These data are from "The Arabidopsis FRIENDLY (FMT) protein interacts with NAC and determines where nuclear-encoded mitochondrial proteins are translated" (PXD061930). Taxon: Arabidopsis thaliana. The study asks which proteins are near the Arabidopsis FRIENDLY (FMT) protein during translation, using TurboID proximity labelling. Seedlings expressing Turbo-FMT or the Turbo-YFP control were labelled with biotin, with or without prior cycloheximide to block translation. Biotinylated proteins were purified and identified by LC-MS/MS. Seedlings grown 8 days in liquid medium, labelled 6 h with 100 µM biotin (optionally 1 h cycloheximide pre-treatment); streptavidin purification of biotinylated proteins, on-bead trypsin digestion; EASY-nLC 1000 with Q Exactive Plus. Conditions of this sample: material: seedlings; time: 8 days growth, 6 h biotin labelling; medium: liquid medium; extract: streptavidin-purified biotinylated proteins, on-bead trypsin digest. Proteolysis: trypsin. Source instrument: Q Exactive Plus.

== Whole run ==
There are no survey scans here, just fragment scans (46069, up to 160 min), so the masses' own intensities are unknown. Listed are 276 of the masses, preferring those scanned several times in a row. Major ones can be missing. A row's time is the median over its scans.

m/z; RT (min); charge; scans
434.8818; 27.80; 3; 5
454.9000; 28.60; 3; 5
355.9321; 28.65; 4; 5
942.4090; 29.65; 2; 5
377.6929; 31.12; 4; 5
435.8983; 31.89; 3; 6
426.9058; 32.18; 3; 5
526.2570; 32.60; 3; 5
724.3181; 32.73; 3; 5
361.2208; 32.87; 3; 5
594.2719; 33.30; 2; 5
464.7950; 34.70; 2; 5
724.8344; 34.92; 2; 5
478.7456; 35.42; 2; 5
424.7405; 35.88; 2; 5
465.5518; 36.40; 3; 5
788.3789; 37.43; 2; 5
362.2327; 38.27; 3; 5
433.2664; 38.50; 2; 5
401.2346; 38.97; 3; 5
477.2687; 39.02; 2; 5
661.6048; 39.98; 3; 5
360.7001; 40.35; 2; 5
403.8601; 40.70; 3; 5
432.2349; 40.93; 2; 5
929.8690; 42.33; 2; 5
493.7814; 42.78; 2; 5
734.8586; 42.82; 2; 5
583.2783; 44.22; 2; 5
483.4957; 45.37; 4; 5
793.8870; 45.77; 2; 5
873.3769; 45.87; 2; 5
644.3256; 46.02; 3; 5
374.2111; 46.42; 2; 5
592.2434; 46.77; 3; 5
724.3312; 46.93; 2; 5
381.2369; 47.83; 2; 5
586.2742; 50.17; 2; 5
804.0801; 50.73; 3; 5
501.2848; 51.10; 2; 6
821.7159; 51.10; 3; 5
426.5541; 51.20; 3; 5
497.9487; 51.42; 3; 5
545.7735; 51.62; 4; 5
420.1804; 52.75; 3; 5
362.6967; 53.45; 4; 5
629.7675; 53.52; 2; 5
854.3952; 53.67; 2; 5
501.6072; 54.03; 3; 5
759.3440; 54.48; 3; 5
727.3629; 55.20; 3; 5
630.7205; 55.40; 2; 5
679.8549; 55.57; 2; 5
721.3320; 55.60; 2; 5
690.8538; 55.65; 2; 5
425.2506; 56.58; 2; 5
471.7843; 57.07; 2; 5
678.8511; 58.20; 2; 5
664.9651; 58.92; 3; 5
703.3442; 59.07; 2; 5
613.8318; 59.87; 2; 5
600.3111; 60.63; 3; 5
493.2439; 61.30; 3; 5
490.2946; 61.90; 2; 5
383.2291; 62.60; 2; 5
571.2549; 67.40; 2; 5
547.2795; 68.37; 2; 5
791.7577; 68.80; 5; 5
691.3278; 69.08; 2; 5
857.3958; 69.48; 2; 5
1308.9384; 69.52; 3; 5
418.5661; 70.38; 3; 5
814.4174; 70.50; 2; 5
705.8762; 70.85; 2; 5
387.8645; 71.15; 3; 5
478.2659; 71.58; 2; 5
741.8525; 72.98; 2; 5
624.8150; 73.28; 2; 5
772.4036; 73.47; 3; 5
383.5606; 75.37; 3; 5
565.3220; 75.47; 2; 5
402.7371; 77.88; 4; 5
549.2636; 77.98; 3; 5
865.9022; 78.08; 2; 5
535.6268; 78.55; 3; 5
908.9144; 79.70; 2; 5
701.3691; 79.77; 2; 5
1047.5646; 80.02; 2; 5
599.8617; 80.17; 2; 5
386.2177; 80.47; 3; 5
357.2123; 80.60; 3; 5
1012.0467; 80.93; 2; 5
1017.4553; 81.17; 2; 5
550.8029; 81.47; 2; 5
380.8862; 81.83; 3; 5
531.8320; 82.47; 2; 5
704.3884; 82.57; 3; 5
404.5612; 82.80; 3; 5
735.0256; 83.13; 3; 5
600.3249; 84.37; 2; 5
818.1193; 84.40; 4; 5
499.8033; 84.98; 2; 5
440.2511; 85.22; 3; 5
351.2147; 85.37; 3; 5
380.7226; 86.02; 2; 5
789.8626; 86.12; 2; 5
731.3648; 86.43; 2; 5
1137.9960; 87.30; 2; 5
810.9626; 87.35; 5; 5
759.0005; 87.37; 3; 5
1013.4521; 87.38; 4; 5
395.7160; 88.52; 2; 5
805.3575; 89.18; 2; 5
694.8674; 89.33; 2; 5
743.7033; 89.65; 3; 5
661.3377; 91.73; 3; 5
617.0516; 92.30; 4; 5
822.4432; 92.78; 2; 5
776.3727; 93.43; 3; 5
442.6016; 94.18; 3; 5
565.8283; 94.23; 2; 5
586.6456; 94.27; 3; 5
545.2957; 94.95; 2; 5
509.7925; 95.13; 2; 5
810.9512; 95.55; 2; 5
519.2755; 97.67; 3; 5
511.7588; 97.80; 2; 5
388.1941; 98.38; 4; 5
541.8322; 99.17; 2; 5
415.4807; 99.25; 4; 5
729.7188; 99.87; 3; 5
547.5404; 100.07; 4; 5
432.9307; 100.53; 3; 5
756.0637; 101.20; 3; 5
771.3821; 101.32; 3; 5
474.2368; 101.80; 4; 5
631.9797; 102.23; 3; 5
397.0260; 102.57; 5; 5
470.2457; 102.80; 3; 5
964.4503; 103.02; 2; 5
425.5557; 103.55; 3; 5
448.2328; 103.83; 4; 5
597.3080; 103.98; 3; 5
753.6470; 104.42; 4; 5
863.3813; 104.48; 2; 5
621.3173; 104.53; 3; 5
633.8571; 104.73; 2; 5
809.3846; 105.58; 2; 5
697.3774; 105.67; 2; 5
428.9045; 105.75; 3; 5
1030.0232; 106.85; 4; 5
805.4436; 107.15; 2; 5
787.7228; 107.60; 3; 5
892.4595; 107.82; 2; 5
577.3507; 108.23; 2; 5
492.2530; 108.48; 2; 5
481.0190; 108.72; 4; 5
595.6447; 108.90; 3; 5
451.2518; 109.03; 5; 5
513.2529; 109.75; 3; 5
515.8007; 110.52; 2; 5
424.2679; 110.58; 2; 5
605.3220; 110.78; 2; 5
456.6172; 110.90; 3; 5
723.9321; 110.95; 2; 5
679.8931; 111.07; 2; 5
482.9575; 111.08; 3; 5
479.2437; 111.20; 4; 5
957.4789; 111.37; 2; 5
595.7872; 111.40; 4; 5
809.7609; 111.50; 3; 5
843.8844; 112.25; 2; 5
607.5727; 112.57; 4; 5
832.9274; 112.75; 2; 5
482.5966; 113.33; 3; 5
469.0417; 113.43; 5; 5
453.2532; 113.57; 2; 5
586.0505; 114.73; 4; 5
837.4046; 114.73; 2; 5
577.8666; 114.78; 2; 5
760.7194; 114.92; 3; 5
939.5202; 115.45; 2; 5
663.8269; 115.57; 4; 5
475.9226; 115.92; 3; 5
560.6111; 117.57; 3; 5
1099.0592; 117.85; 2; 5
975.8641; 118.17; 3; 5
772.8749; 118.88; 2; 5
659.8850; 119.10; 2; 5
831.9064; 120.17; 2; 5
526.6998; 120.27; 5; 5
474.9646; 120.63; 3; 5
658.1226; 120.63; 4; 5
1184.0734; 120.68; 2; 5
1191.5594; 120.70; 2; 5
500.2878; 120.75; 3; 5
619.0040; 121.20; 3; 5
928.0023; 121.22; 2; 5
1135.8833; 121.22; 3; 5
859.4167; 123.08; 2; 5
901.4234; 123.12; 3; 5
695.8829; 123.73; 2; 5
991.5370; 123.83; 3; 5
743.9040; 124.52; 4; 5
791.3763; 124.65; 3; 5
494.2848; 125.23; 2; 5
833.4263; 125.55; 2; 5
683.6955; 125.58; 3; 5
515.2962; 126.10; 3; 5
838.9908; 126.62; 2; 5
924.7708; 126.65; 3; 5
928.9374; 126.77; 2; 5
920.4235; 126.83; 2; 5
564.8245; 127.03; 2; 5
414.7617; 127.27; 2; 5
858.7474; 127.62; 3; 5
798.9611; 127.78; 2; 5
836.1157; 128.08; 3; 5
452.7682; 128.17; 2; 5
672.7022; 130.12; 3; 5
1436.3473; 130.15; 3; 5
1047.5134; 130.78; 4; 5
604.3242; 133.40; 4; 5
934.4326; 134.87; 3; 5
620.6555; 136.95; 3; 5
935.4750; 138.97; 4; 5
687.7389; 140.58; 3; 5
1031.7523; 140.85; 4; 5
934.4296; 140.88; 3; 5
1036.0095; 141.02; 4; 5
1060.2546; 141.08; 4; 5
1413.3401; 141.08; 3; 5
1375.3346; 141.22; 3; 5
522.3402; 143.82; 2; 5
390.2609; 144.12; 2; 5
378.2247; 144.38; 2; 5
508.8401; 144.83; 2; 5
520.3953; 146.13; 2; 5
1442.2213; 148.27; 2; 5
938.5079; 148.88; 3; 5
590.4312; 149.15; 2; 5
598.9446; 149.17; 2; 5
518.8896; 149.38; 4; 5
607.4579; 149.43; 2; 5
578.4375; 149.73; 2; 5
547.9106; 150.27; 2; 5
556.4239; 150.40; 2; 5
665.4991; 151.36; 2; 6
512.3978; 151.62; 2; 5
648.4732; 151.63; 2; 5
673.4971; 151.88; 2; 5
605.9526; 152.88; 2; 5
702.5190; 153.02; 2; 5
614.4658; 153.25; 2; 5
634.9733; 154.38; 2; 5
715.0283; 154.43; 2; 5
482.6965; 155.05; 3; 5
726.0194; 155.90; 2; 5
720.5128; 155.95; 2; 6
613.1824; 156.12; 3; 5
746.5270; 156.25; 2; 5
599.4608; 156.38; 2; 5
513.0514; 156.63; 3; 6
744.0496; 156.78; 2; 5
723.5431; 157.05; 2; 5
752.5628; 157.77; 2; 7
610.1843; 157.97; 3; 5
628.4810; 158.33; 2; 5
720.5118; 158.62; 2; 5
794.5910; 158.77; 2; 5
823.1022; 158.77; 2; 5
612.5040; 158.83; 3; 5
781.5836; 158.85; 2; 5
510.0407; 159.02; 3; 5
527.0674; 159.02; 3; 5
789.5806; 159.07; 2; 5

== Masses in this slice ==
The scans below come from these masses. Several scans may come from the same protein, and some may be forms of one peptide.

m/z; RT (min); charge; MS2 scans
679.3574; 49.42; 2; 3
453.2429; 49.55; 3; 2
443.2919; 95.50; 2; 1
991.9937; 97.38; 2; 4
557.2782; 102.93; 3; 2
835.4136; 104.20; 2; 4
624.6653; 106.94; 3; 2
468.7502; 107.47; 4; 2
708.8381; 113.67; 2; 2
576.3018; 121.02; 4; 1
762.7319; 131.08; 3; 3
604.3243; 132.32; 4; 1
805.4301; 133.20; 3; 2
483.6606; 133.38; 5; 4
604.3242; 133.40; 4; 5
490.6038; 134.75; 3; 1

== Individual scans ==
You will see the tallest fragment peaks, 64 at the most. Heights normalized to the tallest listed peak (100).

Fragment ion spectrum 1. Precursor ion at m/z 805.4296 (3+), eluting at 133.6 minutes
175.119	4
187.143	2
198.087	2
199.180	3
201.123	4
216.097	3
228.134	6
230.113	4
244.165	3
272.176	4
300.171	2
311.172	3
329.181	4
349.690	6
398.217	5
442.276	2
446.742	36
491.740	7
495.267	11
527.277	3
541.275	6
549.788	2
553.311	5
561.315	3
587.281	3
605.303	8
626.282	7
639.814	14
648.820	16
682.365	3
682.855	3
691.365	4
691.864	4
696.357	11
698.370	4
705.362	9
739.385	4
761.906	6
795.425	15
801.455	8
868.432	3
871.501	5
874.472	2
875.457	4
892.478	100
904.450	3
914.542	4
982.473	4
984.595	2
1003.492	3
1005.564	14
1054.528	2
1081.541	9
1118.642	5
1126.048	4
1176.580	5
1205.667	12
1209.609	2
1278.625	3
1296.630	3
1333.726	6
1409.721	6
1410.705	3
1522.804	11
Annotated peaks: 175.119 y1; 561.315 y4; 698.370 y5; 349.690 y5++; 795.425 y6; 398.217 y6++; 892.478 y7; 446.742 y7++; 1005.564 y8; 1118.642 y9; 1205.667 y10; 1333.726 y11; 495.267 b5; 739.385 b7; 868.432 b8; 982.473 b9; 491.740 b9++; 1081.541 b10; 541.275 b10++; 1209.609 b11; 605.303 b11++; 1296.630 b12; 648.820 b12++; 1409.721 b13; 705.362 b13++; 1522.804 b14; 761.906 b14++; 874.472 y7-H2O; 875.457 y7-NH3; 1278.625 b12-H2O; 639.814 b12-H2O++; 696.357 b13-H2O++; 198.087 QS-H2O internal; 201.123 SL internal; 216.097 QS internal; 228.134 VQ internal; 230.113 ASA internal; 272.176 WL-CO internal; 300.171 WL internal; 311.172 QSL-H2O internal; 329.181 QSL internal; 587.281 PFENV internal
Putative peptide: KASAHPFENVQSLLPPHSWLR (99%)
Source protein: Clustered mitochondria protein (FMT, F4J5S1)

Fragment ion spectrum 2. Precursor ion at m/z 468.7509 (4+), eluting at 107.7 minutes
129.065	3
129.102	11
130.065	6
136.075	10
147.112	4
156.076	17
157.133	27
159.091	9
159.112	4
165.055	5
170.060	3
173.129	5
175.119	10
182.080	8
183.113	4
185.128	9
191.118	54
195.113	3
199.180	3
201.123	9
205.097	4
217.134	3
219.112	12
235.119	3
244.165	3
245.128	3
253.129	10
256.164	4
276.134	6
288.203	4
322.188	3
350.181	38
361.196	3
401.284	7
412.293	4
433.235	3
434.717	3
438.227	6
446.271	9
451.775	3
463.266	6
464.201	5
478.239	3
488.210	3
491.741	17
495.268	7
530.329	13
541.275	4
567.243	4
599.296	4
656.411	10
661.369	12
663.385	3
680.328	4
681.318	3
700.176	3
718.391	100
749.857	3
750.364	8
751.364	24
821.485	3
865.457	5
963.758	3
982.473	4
Relative to scan 1, this peptide measures about 542.29 Da lighter. The peaks in common include that scan's b5, b9, b9++ and b10++. Moved by the same mass: scan 1's y5 to 156.076 (y1 here), y6 to 253.129 (y2 here), y7 to 350.181 (y3 here), y8 to 463.266 (y4 here), y10 to 663.385 (y6 here).
Annotated peaks: 156.076 y1; 253.129 y2; 350.181 y3; 463.266 y4; 663.385 y6; 495.268 b5; 434.717 b8++; 982.473 b9; 491.741 b9++; 541.275 b10++; 235.119 y2-H2O; 183.113 b2-NH3; 478.239 b5-NH3; 361.196 b7-H2O++; 488.210 PFEN internal
Putative peptide: KASAHPFENVQSLLPPH (99%)
Source protein: Clustered mitochondria protein (FMT, F4J5S1)

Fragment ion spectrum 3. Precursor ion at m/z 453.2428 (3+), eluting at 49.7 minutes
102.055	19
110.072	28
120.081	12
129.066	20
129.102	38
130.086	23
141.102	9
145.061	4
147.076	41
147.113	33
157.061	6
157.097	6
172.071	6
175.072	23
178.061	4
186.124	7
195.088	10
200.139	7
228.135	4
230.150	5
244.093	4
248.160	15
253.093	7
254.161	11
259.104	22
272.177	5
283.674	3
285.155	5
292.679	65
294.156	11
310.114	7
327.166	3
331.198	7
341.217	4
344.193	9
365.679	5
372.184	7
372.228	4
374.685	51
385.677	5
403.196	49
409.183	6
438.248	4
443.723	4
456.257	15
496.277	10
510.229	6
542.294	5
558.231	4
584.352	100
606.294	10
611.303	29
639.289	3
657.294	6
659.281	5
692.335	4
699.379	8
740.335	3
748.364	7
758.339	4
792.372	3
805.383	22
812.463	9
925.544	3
Annotated peaks: 147.113 y1; 331.198 y3; 584.352 y5; 292.679 y5++; 699.379 y6; 812.463 y7; 925.544 y8; 175.072 b2; 129.102 y1-H2O; 130.086 y1-NH3; 157.097 y3-H2O++; 283.674 y5-H2O++; 157.061 b2-H2O; 244.093 b3-H2O; 147.076 a2; 259.104 SGN internal; 285.155 GNI internal; 341.217 NIL internal; 438.248 PRPS internal
Putative peptide: SSSGNILDPRPSK (99%)
Source protein: Clustered mitochondria protein (FMT, F4J5S1)

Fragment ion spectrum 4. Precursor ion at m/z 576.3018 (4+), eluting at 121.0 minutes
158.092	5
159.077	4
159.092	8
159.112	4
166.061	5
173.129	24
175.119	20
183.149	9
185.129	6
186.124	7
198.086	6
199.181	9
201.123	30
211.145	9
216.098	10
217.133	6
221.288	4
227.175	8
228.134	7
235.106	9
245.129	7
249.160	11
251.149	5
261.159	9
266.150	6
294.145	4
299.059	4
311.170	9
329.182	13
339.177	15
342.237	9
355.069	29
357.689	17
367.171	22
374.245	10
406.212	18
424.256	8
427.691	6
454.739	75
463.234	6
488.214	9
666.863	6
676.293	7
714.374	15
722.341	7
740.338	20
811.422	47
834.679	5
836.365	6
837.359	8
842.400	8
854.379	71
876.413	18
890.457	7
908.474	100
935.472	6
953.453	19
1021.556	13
Annotated peaks: 175.119 y1; 714.374 y5; 357.689 y5++; 811.422 y6; 406.212 y6++; 908.474 y7; 454.739 y7++; 1021.556 y8; 159.077 b2; 367.171 b4; 740.338 b7; 854.379 b8; 427.691 b8++; 953.453 b9; 158.092 y1-NH3; 890.457 y7-H2O; 666.863 y11-NH3++; 836.365 b8-H2O; 837.359 b8-NH3; 339.177 a4; 173.129 SL-CO internal; 183.149 LP-CO internal; 198.086 QS-H2O internal; 199.181 LL-CO internal; 201.123 SL internal; 211.145 LP internal; 216.098 QS internal; 217.133 PF-CO internal; 227.175 LL internal; 228.134 VQ internal; 245.129 PF internal; 311.170 QSL-H2O internal; 329.182 QSL internal; 488.214 PFEN internal; 159.092 W immonium
Putative peptide: ASAHPFENVQSLLPPHSW(+15.99)LR (35%)
Source protein: Clustered mitochondria protein (FMT, F4J5S1), if the peptide is right

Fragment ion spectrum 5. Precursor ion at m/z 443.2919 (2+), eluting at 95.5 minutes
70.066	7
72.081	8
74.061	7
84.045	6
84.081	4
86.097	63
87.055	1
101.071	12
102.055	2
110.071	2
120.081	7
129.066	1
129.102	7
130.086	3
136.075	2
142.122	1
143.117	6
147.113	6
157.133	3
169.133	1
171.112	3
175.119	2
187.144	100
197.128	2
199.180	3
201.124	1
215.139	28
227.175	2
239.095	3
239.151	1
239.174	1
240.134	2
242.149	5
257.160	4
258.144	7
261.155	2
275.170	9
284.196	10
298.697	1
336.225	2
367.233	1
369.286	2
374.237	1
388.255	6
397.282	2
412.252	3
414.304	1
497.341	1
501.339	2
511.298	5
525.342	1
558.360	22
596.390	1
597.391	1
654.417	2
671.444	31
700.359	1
Annotated peaks: 147.113 y1; 275.170 y2; 388.255 y3; 501.339 y4; 558.360 y5; 671.444 y6; 336.225 y6++; 215.139 b2; 129.102 y1-H2O; 130.086 y1-NH3; 257.160 y2-H2O; 258.144 y2-NH3; 654.417 y6-NH3; 197.128 b2-H2O; 367.233 b4-H2O; 74.061 a1; 187.144 a2; 143.117 IG-CO internal; 171.112 IG internal; 199.180 LI-CO internal; 227.175 LI internal; 242.149 LQ internal; 284.196 LIG internal; 397.282 LIGL internal; 412.252 GLLQ internal; 84.045 Q-NH3 immonium; 84.081 K-NH3 immonium; 86.097 L/I immonium; 101.071 Q immonium
Putative peptide: TLIGLLQK (99%)
Source protein: Clustered mitochondria protein (FMT, F4J5S1)

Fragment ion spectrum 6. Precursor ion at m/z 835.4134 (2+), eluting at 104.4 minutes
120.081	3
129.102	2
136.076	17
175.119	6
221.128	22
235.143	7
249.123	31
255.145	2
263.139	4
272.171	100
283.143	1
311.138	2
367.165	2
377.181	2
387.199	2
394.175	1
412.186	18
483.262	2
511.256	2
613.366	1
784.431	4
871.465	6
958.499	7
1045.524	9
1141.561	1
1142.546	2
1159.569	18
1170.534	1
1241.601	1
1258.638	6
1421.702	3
Annotated peaks: 175.119 y1; 272.171 y2; 387.199 y3; 613.366 y5; 784.431 y7; 871.465 y8; 958.499 y9; 1045.524 y10; 1159.569 y11; 1258.638 y12; 1421.702 y13; 249.123 b2; 412.186 b3; 511.256 b4; 1170.534 b11; 255.145 y2-NH3; 1141.561 y11-H2O; 1142.546 y11-NH3; 1241.601 y12-NH3; 394.175 b3-H2O; 221.128 a2; 483.262 a4; 235.143 YV-CO internal; 263.139 YV internal; 283.143 FY-CO internal; 311.138 FY internal; 377.181 YVN internal; 120.081 F immonium; 136.076 Y immonium
Putative peptide: TFYVNSSSGNILDPR (99%)
Source protein: Clustered mitochondria protein (FMT, F4J5S1)

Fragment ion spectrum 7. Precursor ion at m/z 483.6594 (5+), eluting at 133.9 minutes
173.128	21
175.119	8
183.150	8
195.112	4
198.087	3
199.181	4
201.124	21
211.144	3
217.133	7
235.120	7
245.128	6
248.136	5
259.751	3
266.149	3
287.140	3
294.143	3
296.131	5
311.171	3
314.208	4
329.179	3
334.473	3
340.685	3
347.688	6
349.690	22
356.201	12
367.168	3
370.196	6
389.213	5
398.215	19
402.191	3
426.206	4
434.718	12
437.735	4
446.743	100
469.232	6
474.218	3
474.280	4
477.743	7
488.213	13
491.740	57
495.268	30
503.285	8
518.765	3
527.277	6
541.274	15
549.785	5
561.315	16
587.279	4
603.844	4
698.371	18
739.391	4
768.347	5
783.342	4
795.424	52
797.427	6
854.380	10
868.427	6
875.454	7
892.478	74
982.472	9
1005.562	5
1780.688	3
Same neutral mass as scan 1, at another charge and at about the same time. Shared peaks include that scan's y4, y5, y5++, y6, y6++, y7, y7++ and y8.
Annotated peaks: 175.119 y1; 474.280 y3; 561.315 y4; 698.371 y5; 349.690 y5++; 795.424 y6; 398.215 y6++; 892.478 y7; 446.743 y7++; 1005.562 y8; 503.285 y8++; 495.268 b5; 248.136 b5++; 739.391 b7; 370.196 b7++; 868.427 b8; 434.718 b8++; 982.472 b9; 491.740 b9++; 541.274 b10++; 340.685 y5-H2O++; 389.213 y6-H2O++; 875.454 y7-NH3; 437.735 y7-H2O++; 426.206 b8-NH3++; 173.128 SL-CO internal; 183.150 LP-CO internal; 195.112 PP internal; 201.124 SL internal; 211.144 LP internal; 217.133 PF-CO internal; 235.120 HP internal; 245.128 PF internal; 311.171 QSL-H2O internal; 314.208 SLL internal; 329.179 QSL internal; 488.213 PFEN internal; 587.279 PFENV internal
Putative peptide: KASAHPFENVQSLLPPHSWLR (99%)
Source protein: Clustered mitochondria protein (FMT, F4J5S1)

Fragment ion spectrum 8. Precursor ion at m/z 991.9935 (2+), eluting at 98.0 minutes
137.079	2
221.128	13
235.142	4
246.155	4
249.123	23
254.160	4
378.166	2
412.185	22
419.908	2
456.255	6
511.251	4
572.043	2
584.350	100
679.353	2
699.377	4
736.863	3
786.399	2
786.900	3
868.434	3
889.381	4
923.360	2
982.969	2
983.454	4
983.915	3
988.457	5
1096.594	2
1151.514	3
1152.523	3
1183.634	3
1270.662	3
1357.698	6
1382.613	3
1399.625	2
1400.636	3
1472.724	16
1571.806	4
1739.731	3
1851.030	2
Compared with scan 6, this peptide measures about 313.16 Da heavier. The peaks in common include that scan's b2, b3 and b4. Shifted by that mass: that scan's y11 to 1472.724 (y14 here), y12 to 1571.806 (y15 here).
Annotated peaks: 584.350 y5; 699.377 y6; 1096.594 y10; 1183.634 y11; 1270.662 y12; 1357.698 y13; 679.353 y13++; 1472.724 y14; 736.863 y14++; 1571.806 y15; 786.399 y15++; 249.123 b2; 412.185 b3; 511.251 b4; 1399.625 b13; 1382.613 b13-NH3; 221.128 a2; 982.969 p-H2O++; 254.160 PR internal; 378.166 YVN(+0.98) internal; 786.900 y15++ isotope; 1400.636 b13 isotope
Putative peptide: TFYVN(+0.98)SSSGNILDPRPSK (99%)
Source protein: Clustered mitochondria protein (FMT, F4J5S1)

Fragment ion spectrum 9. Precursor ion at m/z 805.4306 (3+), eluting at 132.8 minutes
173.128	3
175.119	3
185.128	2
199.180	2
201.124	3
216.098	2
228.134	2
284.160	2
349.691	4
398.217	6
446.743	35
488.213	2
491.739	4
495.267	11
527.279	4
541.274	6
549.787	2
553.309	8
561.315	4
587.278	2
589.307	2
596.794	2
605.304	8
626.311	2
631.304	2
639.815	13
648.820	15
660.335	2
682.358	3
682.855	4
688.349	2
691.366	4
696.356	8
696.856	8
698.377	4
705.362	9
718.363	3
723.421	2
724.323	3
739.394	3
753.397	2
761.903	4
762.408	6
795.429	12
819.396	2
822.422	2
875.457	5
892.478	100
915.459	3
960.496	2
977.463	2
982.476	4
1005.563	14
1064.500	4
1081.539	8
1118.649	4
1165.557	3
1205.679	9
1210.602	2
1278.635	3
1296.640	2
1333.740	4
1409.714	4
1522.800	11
The same precursor as scan 1. Recurring here: scan 1's y6, y6++, y7, y7++, y8, y9, y10 and y11.
Annotated peaks: 175.119 y1; 561.315 y4; 698.377 y5; 349.691 y5++; 795.429 y6; 398.217 y6++; 892.478 y7; 446.743 y7++; 1005.563 y8; 1118.649 y9; 1205.679 y10; 1333.740 y11; 495.267 b5; 739.394 b7; 982.476 b9; 491.739 b9++; 1081.539 b10; 541.274 b10++; 605.304 b11++; 1296.640 b12; 648.820 b12++; 1409.714 b13; 705.362 b13++; 1522.800 b14; 761.903 b14++; 875.457 y7-NH3; 596.794 b11-NH3++; 639.815 b12-H2O++; 696.356 b13-H2O++; 696.856 b13-NH3++; 753.397 b14-NH3++; 173.128 SL-CO internal; 201.124 SL internal; 216.098 QS internal; 228.134 VQ internal; 488.213 PFEN internal; 718.363 PPHSWL internal; 762.408 b14++ isotope
Putative peptide: KASAHPFENVQSLLPPHSWLR (99%)
Source protein: Clustered mitochondria protein (FMT, F4J5S1)

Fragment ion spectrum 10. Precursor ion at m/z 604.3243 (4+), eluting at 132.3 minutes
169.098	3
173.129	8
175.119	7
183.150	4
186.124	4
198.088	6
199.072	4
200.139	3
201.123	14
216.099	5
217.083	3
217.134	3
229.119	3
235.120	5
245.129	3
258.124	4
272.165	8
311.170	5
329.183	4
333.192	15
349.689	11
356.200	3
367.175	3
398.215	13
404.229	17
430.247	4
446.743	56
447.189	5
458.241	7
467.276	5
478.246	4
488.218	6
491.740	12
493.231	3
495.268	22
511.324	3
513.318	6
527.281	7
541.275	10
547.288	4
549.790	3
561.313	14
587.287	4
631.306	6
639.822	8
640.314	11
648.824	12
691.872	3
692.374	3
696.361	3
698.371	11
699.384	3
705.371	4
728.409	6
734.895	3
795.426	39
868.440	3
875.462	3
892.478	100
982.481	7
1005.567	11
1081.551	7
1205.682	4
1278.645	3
Same neutral mass as scan 1, at another charge. Shared peaks include scan 1's y5, y5++, y6, y6++, y7, y7++, y8 and y10.
Annotated peaks: 175.119 y1; 561.313 y4; 698.371 y5; 349.689 y5++; 795.426 y6; 398.215 y6++; 892.478 y7; 446.743 y7++; 1005.567 y8; 1205.682 y10; 200.139 b2; 495.268 b5; 868.440 b8; 982.481 b9; 491.740 b9++; 1081.551 b10; 541.275 b10++; 648.824 b12++; 705.371 b13++; 875.462 y7-NH3; 478.246 b5-NH3; 1278.645 b12-H2O; 639.822 b12-H2O++; 640.314 b12-NH3++; 696.361 b13-H2O++; 467.276 a5; 173.129 SL-CO internal; 198.088 QS-H2O internal; 201.123 SL internal; 216.099 QS internal; 217.134 PF-CO internal; 235.120 HP internal; 245.129 PF internal; 311.170 QSL-H2O internal; 329.183 QSL internal; 367.175 ASAH internal; 488.218 PFEN internal; 587.287 PFENV internal
Putative peptide: KASAHPFENVQSLLPPHSWLR (99%)
Source protein: Clustered mitochondria protein (FMT, F4J5S1)

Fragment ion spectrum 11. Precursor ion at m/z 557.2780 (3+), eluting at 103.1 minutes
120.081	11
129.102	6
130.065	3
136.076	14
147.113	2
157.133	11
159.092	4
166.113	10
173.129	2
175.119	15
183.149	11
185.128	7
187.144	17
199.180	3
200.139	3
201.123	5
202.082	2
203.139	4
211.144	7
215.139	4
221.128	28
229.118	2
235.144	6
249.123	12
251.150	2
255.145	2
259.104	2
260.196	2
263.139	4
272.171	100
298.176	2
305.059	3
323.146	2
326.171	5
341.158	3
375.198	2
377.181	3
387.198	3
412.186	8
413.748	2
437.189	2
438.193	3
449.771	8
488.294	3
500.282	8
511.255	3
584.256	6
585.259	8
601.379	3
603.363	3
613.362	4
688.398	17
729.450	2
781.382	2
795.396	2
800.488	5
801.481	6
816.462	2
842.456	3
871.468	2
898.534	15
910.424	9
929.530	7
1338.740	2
Same neutral mass as scan 6, in a different charge state. Recurring here: that scan's b2, b3, b4, y1, y2, y3, y5 and y8.
Annotated peaks: 175.119 y1; 272.171 y2; 387.198 y3; 500.282 y4; 613.362 y5; 871.468 y8; 249.123 b2; 412.186 b3; 511.255 b4; 255.145 y2-NH3; 221.128 a2; 201.123 LD-CO internal; 202.082 NS internal; 229.118 LD internal; 235.144 YV-CO internal; 259.104 SGN internal; 263.139 YV internal; 326.171 LDP internal; 377.181 YVN internal; 120.081 F immonium; 136.076 Y immonium
Putative peptide: TFYVNSSSGNILDPR (99%)
Source protein: Clustered mitochondria protein (FMT, F4J5S1)

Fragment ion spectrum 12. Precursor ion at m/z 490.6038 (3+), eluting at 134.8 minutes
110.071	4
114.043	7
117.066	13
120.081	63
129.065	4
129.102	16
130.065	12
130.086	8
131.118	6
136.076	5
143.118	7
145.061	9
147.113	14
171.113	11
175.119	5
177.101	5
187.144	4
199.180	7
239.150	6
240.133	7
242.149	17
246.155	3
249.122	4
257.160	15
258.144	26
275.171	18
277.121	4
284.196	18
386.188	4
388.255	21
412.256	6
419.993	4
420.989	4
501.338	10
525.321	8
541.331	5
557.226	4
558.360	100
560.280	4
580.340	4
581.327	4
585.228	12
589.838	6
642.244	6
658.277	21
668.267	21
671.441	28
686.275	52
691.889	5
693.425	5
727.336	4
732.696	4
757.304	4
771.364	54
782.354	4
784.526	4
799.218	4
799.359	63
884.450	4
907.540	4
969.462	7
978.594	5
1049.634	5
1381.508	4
Annotated peaks: -
Putative peptide: not identified

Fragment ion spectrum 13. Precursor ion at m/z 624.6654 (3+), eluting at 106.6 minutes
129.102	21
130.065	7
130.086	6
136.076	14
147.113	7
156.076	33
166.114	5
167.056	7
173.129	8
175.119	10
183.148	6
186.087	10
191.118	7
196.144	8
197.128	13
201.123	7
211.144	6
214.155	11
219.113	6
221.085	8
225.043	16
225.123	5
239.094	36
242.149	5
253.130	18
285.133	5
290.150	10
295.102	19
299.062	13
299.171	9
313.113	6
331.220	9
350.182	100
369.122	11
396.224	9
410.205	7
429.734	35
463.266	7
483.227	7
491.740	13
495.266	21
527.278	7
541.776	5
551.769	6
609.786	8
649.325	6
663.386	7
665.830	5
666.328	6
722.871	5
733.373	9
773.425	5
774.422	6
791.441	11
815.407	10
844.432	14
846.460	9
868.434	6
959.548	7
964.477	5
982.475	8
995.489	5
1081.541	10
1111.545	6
Same neutral mass as scan 2, at another charge. The peaks in common include scan 2's b5, b9, b9++, y1, y2, y3, y4 and y6.
Annotated peaks: 156.076 y1; 253.130 y2; 350.182 y3; 463.266 y4; 663.386 y6; 791.441 y7; 396.224 y7++; 495.266 b5; 868.434 b8; 982.475 b9; 491.740 b9++; 1081.541 b10; 773.425 y7-H2O; 774.422 y7-NH3; 483.227 b9-NH3++
Putative peptide: KASAHPFENVQSLLPPH (99%)
Source protein: Clustered mitochondria protein (FMT, F4J5S1)

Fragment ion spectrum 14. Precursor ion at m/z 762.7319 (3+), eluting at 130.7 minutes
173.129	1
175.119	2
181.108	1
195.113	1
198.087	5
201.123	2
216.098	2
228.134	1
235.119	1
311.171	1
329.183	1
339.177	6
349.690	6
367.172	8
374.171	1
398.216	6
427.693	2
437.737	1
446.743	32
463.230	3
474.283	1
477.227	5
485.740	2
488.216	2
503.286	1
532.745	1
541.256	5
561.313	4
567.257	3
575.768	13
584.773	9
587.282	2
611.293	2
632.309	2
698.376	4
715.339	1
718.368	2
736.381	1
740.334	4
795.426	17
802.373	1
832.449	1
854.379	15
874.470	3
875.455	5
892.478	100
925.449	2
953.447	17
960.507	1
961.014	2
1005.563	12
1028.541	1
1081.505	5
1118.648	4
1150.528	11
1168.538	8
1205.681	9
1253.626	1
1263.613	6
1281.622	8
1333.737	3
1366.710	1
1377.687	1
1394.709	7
Against scan 7, this peptide measures about 128.09 Da lighter. Shared peaks include that scan's y5, y5++, y6, y6++, y7, y7++, y8 and y8++. Shifted by that mass, divided by the ion's charge: scan 7's b5 to 367.172 (b4 here), b7 to 611.293 (b6 here), b8 to 740.334 (b7 here), b9 to 854.379 (b8 here), b9++ to 427.693 (b8++ here).
Annotated peaks: 175.119 y1; 474.283 y3; 561.313 y4; 698.376 y5; 349.690 y5++; 795.426 y6; 398.216 y6++; 892.478 y7; 446.743 y7++; 1005.563 y8; 503.286 y8++; 1118.648 y9; 1205.681 y10; 1333.737 y11; 960.507 y16++; 367.172 b4; 611.293 b6; 740.334 b7; 854.379 b8; 427.693 b8++; 953.447 b9; 477.227 b9++; 1081.505 b10; 541.256 b10++; 1168.538 b11; 584.773 b11++; 1281.622 b12; 1394.709 b13; 874.470 y7-H2O; 875.455 y7-NH3; 437.737 y7-H2O++; 532.745 b10-NH3++; 1150.528 b11-H2O; 575.768 b11-H2O++; 1263.613 b12-H2O; 632.309 b12-H2O++; 1377.687 b13-NH3; 339.177 a4; 925.449 a9; 1253.626 a12; 1366.710 a13; 173.129 SL-CO internal; 195.113 PP internal; 198.087 QS-H2O internal; 201.123 SL internal; 216.098 QS internal; 228.134 VQ internal; 235.119 HP internal; 311.171 QSL-H2O internal; 329.183 QSL internal; 374.171 PFE internal; 488.216 PFEN internal; 587.282 PFENV internal; 715.339 PFENVQ internal; 718.368 PPHSWL internal; 961.014 y16++ isotope
Putative peptide: ASAHPFENVQSLLPPHSWLR (99%)
Source protein: Clustered mitochondria protein (FMT, F4J5S1)

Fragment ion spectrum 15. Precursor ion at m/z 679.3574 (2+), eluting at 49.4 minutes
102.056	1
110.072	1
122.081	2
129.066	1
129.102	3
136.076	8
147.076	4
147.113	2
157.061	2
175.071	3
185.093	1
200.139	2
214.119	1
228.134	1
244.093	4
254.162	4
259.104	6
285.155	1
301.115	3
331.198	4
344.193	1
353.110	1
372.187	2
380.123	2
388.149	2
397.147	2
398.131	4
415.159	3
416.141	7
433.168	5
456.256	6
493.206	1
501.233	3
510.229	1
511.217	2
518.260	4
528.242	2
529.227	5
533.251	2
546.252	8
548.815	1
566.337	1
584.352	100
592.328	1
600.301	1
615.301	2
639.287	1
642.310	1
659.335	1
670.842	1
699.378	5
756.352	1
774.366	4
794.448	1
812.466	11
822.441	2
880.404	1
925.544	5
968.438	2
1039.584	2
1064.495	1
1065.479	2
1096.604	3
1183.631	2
Same neutral mass as scan 3, at another charge and at about the same time. The peaks in common include that scan's b2, y1, y3, y5, y6, y7 and y8.
Annotated peaks: 147.113 y1; 331.198 y3; 584.352 y5; 699.378 y6; 812.466 y7; 925.544 y8; 1039.584 y9; 1096.604 y10; 548.815 y10++; 1183.631 y11; 592.328 y11++; 175.071 b2; 433.168 b5; 546.252 b6; 659.335 b7; 774.366 b8; 129.102 y1-H2O; 566.337 y5-H2O; 794.448 y7-H2O; 157.061 b2-H2O; 244.093 b3-H2O; 301.115 b4-H2O; 415.159 b5-H2O; 416.141 b5-NH3; 528.242 b6-H2O; 529.227 b6-NH3; 642.310 b7-NH3; 756.352 b8-H2O; 147.076 a2; 518.260 a6; 670.842 p-NH3++; 185.093 PS internal; 200.139 NI-CO internal; 228.134 NI internal; 254.162 PR internal; 259.104 SGN internal; 285.155 GNI internal; 372.187 SGNI internal
Putative peptide: SSSGNILDPRPSK (99%)
Source protein: Clustered mitochondria protein (FMT, F4J5S1)

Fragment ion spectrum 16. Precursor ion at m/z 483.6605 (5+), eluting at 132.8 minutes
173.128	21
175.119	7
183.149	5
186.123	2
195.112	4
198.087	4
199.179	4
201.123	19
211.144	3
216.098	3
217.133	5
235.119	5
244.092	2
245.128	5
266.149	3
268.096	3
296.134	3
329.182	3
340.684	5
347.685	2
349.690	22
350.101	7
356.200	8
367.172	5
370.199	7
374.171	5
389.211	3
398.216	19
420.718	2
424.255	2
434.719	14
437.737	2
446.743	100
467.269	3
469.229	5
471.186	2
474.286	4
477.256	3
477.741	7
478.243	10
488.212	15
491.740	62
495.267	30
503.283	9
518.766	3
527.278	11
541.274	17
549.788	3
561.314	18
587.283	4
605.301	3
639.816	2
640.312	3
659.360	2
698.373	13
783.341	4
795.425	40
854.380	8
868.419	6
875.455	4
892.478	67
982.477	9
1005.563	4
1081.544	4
The same neutral mass as scan 1, in a different charge state. Shared peaks include that scan's y4, y5, y5++, y6, y6++, y7, y7++ and y8.
Annotated peaks: 175.119 y1; 474.286 y3; 561.314 y4; 698.373 y5; 349.690 y5++; 795.425 y6; 398.216 y6++; 892.478 y7; 446.743 y7++; 1005.563 y8; 503.283 y8++; 495.267 b5; 370.199 b7++; 434.719 b8++; 982.477 b9; 491.740 b9++; 1081.544 b10; 541.274 b10++; 605.301 b11++; 340.684 y5-H2O++; 389.211 y6-H2O++; 875.455 y7-NH3; 437.737 y7-H2O++; 477.256 b5-H2O; 478.243 b5-NH3; 639.816 b12-H2O++; 640.312 b12-NH3++; 467.269 a5; 173.128 SL-CO internal; 183.149 LP-CO internal; 195.112 PP internal; 198.087 QS-H2O internal; 201.123 SL internal; 211.144 LP internal; 216.098 QS internal; 217.133 PF-CO internal; 235.119 HP internal; 244.092 EN internal; 245.128 PF internal; 296.134 SAH internal; 329.182 QSL internal; 367.172 ASAH internal; 374.171 PFE internal; 488.212 PFEN internal; 587.283 PFENV internal
Putative peptide: KASAHPFENVQSLLPPHSWLR (99%)
Source protein: Clustered mitochondria protein (FMT, F4J5S1)

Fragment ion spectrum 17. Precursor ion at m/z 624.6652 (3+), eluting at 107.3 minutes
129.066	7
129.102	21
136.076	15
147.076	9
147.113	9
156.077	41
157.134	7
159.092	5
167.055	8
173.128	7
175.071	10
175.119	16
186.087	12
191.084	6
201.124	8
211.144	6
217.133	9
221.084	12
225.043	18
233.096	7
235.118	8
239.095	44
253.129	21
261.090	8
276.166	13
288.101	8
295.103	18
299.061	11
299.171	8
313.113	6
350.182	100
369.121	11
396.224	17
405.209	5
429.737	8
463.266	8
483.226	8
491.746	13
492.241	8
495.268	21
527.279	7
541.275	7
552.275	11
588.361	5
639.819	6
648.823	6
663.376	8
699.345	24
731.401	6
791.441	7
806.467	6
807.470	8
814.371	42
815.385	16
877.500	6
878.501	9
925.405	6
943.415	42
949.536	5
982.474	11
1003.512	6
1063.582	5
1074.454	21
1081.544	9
The same precursor as scan 13. Recurring here: scan 13's b10, y1, y2, y3, y4, y6, y7 and y7++.
Annotated peaks: 156.077 y1; 253.129 y2; 350.182 y3; 463.266 y4; 663.376 y6; 791.441 y7; 396.224 y7++; 495.268 b5; 982.474 b9; 1081.544 b10; 541.275 b10++; 648.823 b12++; 235.118 y2-H2O; 483.226 b9-NH3++; 639.819 b12-H2O++
Putative peptide: KASAHPFENVQSLLPPH (99%)
Source protein: Clustered mitochondria protein (FMT, F4J5S1)

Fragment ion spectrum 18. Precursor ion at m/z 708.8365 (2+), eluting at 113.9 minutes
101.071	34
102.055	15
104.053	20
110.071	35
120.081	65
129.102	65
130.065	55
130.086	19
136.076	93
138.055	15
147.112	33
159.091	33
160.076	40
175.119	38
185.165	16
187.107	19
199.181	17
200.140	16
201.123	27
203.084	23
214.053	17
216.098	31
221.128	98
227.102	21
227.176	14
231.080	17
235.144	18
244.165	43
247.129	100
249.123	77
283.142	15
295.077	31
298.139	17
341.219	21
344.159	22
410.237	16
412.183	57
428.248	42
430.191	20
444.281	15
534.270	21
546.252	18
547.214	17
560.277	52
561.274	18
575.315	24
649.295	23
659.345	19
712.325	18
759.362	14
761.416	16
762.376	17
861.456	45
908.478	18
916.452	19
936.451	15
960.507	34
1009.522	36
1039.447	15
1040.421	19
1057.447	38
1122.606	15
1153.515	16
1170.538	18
Against scan 11, this peptide measures about 253.15 Da lighter. The peaks in common include that scan's b2 and b3. Shifted by that mass: that scan's y4 to 247.129 (y2 here).
Annotated peaks: 247.129 y2; 249.123 b2; 412.183 b3; 712.325 b6; 1057.447 b10; 1170.538 b11; 1039.447 b10-H2O; 1040.421 b10-NH3; 1153.515 b11-NH3; 221.128 a2; 120.081 F immonium; 136.076 Y immonium
Putative peptide: TFYVNSSSGNILD (75%)
Source protein: Clustered mitochondria protein (FMT, F4J5S1), if the peptide is right

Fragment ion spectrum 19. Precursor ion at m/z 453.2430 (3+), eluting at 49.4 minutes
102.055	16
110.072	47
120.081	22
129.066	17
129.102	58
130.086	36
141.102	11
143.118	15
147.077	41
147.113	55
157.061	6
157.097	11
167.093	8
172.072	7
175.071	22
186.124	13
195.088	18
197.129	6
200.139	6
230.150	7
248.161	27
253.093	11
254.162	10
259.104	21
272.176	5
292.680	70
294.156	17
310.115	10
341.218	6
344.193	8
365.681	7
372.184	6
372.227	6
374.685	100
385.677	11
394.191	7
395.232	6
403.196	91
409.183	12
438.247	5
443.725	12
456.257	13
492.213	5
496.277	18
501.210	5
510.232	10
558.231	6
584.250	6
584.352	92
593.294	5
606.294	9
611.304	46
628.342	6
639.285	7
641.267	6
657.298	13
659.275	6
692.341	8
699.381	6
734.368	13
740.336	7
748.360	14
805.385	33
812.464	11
Same precursor as scan 3 and at about the same time. The peaks in common include scan 3's b2, y1, y5, y5++, y6 and y7.
Annotated peaks: 147.113 y1; 584.352 y5; 292.680 y5++; 699.381 y6; 812.464 y7; 175.071 b2; 129.102 y1-H2O; 130.086 y1-NH3; 157.097 y3-H2O++; 157.061 b2-H2O; 147.077 a2; 259.104 SGN internal; 341.218 NIL internal; 438.247 PRPS internal
Putative peptide: SSSGNILDPRPSK (70%)
Source protein: Clustered mitochondria protein (FMT, F4J5S1), if the peptide is right

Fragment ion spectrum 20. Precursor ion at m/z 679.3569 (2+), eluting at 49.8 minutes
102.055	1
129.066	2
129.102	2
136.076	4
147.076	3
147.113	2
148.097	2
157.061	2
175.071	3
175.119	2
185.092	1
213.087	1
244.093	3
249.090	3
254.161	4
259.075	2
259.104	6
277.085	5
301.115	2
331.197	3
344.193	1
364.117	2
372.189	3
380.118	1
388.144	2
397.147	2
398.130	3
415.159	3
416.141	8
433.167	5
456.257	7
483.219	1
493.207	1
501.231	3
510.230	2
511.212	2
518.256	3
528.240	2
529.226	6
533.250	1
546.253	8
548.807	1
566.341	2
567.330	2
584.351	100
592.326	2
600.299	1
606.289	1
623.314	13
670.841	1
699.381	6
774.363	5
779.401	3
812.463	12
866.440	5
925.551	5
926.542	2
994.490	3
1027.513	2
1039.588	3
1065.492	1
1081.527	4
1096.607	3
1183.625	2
Same precursor as scan 15 and at about the same time. Shared peaks include that scan's y5, y6, y7, y8, y9, y10, y10++ and y11++.
Annotated peaks: 147.113 y1; 331.197 y3; 584.351 y5; 699.381 y6; 812.463 y7; 925.551 y8; 1039.588 y9; 1096.607 y10; 548.807 y10++; 592.326 y11++; 175.071 b2; 433.167 b5; 546.253 b6; 774.363 b8; 1027.513 b10; 129.102 y1-H2O; 566.341 y5-H2O; 567.330 y5-NH3; 157.061 b2-H2O; 244.093 b3-H2O; 301.115 b4-H2O; 415.159 b5-H2O; 416.141 b5-NH3; 528.240 b6-H2O; 529.226 b6-NH3; 147.076 a2; 518.256 a6; 670.841 p-NH3++; 185.092 PS internal; 213.087 DP internal; 254.161 PR internal; 259.104 SGN internal; 372.189 SGNI internal
Putative peptide: SSSGNILDPRPSK (99%)
Source protein: Clustered mitochondria protein (FMT, F4J5S1)

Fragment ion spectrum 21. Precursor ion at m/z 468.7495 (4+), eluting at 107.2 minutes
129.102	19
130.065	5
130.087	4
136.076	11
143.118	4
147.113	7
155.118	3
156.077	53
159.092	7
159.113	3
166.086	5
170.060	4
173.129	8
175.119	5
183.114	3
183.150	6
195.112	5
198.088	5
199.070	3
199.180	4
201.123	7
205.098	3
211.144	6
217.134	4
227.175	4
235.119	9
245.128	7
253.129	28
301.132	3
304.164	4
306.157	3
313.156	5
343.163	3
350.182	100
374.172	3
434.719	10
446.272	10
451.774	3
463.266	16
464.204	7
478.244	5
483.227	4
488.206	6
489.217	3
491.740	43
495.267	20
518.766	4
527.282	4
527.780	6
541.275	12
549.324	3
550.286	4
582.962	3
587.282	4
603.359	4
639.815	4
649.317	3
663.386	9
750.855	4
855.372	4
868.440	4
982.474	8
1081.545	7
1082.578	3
Same neutral mass as scan 17, in a different charge state and at about the same time. Recurring here: scan 17's b9, b10, b10++, y1, y2, y3, y4 and y6.
Annotated peaks: 156.077 y1; 253.129 y2; 350.182 y3; 463.266 y4; 663.386 y6; 495.267 b5; 434.719 b8++; 982.474 b9; 491.740 b9++; 1081.545 b10; 541.275 b10++; 235.119 y2-H2O; 183.114 b2-NH3; 478.244 b5-NH3; 483.227 b9-NH3++; 639.815 b12-H2O++; 173.129 SL-CO internal; 183.150 LP-CO internal; 195.112 PP internal; 199.180 LL-CO internal; 201.123 SL internal; 211.144 LP internal; 217.134 PF-CO internal; 227.175 LL internal; 245.128 PF internal; 306.157 AHP internal; 343.163 ENV internal; 374.172 PFE internal; 587.282 PFENV internal
Putative peptide: KASAHPFENVQSLLPPH (99%)
Source protein: Clustered mitochondria protein (FMT, F4J5S1)

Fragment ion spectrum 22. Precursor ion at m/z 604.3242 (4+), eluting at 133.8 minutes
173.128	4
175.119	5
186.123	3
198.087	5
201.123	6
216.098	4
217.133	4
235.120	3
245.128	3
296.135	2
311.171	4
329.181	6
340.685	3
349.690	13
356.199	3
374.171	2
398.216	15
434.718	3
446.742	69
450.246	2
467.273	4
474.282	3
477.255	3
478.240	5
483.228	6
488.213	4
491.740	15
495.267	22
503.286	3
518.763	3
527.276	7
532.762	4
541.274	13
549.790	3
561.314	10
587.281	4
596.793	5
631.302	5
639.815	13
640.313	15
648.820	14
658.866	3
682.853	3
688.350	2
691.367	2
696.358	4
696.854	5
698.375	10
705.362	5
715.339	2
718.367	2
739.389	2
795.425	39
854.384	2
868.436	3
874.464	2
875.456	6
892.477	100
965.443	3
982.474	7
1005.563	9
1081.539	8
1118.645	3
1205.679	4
Same precursor as scan 10. The peaks in common include that scan's y5, y5++, y6, y6++, y7, y7++, y8 and y10.
Annotated peaks: 175.119 y1; 474.282 y3; 561.314 y4; 698.375 y5; 349.690 y5++; 795.425 y6; 398.216 y6++; 892.477 y7; 446.742 y7++; 1005.563 y8; 503.286 y8++; 1118.645 y9; 1205.679 y10; 495.267 b5; 739.389 b7; 868.436 b8; 434.718 b8++; 982.474 b9; 491.740 b9++; 1081.539 b10; 541.274 b10++; 648.820 b12++; 705.362 b13++; 340.685 y5-H2O++; 874.464 y7-H2O; 875.456 y7-NH3; 477.255 b5-H2O; 478.240 b5-NH3; 965.443 b9-NH3; 483.228 b9-NH3++; 532.762 b10-NH3++; 596.793 b11-NH3++; 639.815 b12-H2O++; 696.358 b13-H2O++; 696.854 b13-NH3++; 467.273 a5; 173.128 SL-CO internal; 198.087 QS-H2O internal; 201.123 SL internal; 216.098 QS internal; 217.133 PF-CO internal; 235.120 HP internal; 245.128 PF internal; 296.135 SAH internal; 311.171 QSL-H2O internal; 329.181 QSL internal; 374.171 PFE internal; 488.213 PFEN internal; 587.281 PFENV internal; 715.339 PFENVQ internal; 718.367 PPHSWL internal; 640.313 b12-H2O++ isotope
Putative peptide: KASAHPFENVQSLLPPHSWLR (99%)
Source protein: Clustered mitochondria protein (FMT, F4J5S1)

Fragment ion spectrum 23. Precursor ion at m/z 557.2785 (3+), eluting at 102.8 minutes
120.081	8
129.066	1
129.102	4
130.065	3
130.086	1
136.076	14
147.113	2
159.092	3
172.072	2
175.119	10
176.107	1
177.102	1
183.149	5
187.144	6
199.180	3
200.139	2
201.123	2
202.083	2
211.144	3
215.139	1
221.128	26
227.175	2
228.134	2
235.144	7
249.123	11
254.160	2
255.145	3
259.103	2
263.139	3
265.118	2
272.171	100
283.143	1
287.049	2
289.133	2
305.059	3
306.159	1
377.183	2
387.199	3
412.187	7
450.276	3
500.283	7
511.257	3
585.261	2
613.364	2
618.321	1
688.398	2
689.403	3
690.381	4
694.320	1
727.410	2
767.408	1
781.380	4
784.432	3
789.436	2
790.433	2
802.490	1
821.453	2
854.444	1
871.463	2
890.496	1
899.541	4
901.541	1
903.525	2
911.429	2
The same neutral mass as scan 6, at another charge, but 2 min earlier. Shared peaks include that scan's b3, b4, y1, y2, y3, y5, y7 and y8.
Annotated peaks: 175.119 y1; 272.171 y2; 387.199 y3; 500.283 y4; 613.364 y5; 727.410 y6; 784.432 y7; 871.463 y8; 249.123 b2; 412.187 b3; 511.257 b4; 254.160 y2-H2O; 255.145 y2-NH3; 767.408 y7-NH3; 854.444 y8-NH3; 694.320 b6-H2O; 221.128 a2; 172.072 GN internal; 199.180 IL-CO internal; 200.139 NI-CO internal; 202.083 NS internal; 227.175 IL internal; 228.134 NI internal; 235.144 YV-CO internal; 259.103 SGN internal; 263.139 YV internal; 377.183 YVN internal; 120.081 F immonium; 136.076 Y immonium
Putative peptide: TFYVNSSSGNILDPR (99%)
Source protein: Clustered mitochondria protein (FMT, F4J5S1)

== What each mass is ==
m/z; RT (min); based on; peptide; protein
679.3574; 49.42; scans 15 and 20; SSSGNILDPRPSK; FMT
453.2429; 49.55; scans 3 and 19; SSSGNILDPRPSK; FMT
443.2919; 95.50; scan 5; TLIGLLQK; FMT
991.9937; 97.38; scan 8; TFYVN(+0.98)SSSGNILDPRPSK; FMT
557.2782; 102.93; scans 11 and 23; TFYVNSSSGNILDPR; FMT
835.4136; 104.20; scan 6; TFYVNSSSGNILDPR; FMT
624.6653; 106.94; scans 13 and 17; KASAHPFENVQSLLPPH; FMT
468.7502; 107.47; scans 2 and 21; KASAHPFENVQSLLPPH; FMT
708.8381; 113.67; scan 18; TFYVNSSSGNILD (uncertain); FMT, if the peptide is right
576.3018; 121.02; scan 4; ASAHPFENVQSLLPPHSW(+15.99)LR (only a guess); FMT, if the peptide is right
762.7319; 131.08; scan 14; ASAHPFENVQSLLPPHSWLR; FMT
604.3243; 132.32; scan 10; KASAHPFENVQSLLPPHSWLR; FMT
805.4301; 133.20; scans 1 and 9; KASAHPFENVQSLLPPHSWLR; FMT
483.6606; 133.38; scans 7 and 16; KASAHPFENVQSLLPPHSWLR; FMT
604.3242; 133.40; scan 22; KASAHPFENVQSLLPPHSWLR; FMT
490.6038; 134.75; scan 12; unknown; -

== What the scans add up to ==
- Scans 1, 2, 3, 5, 6, 7, 8, 9, 10, 11, 13, 14, 15, 16, 17, 20, 21, 22 and 23: 7 peptides of Clustered mitochondria protein (FMT, F4J5S1). These scans cover residues 312-329, 336-343 and 359-379 of its 1407 residues. Scans 4, 18 and 19 may belong here too.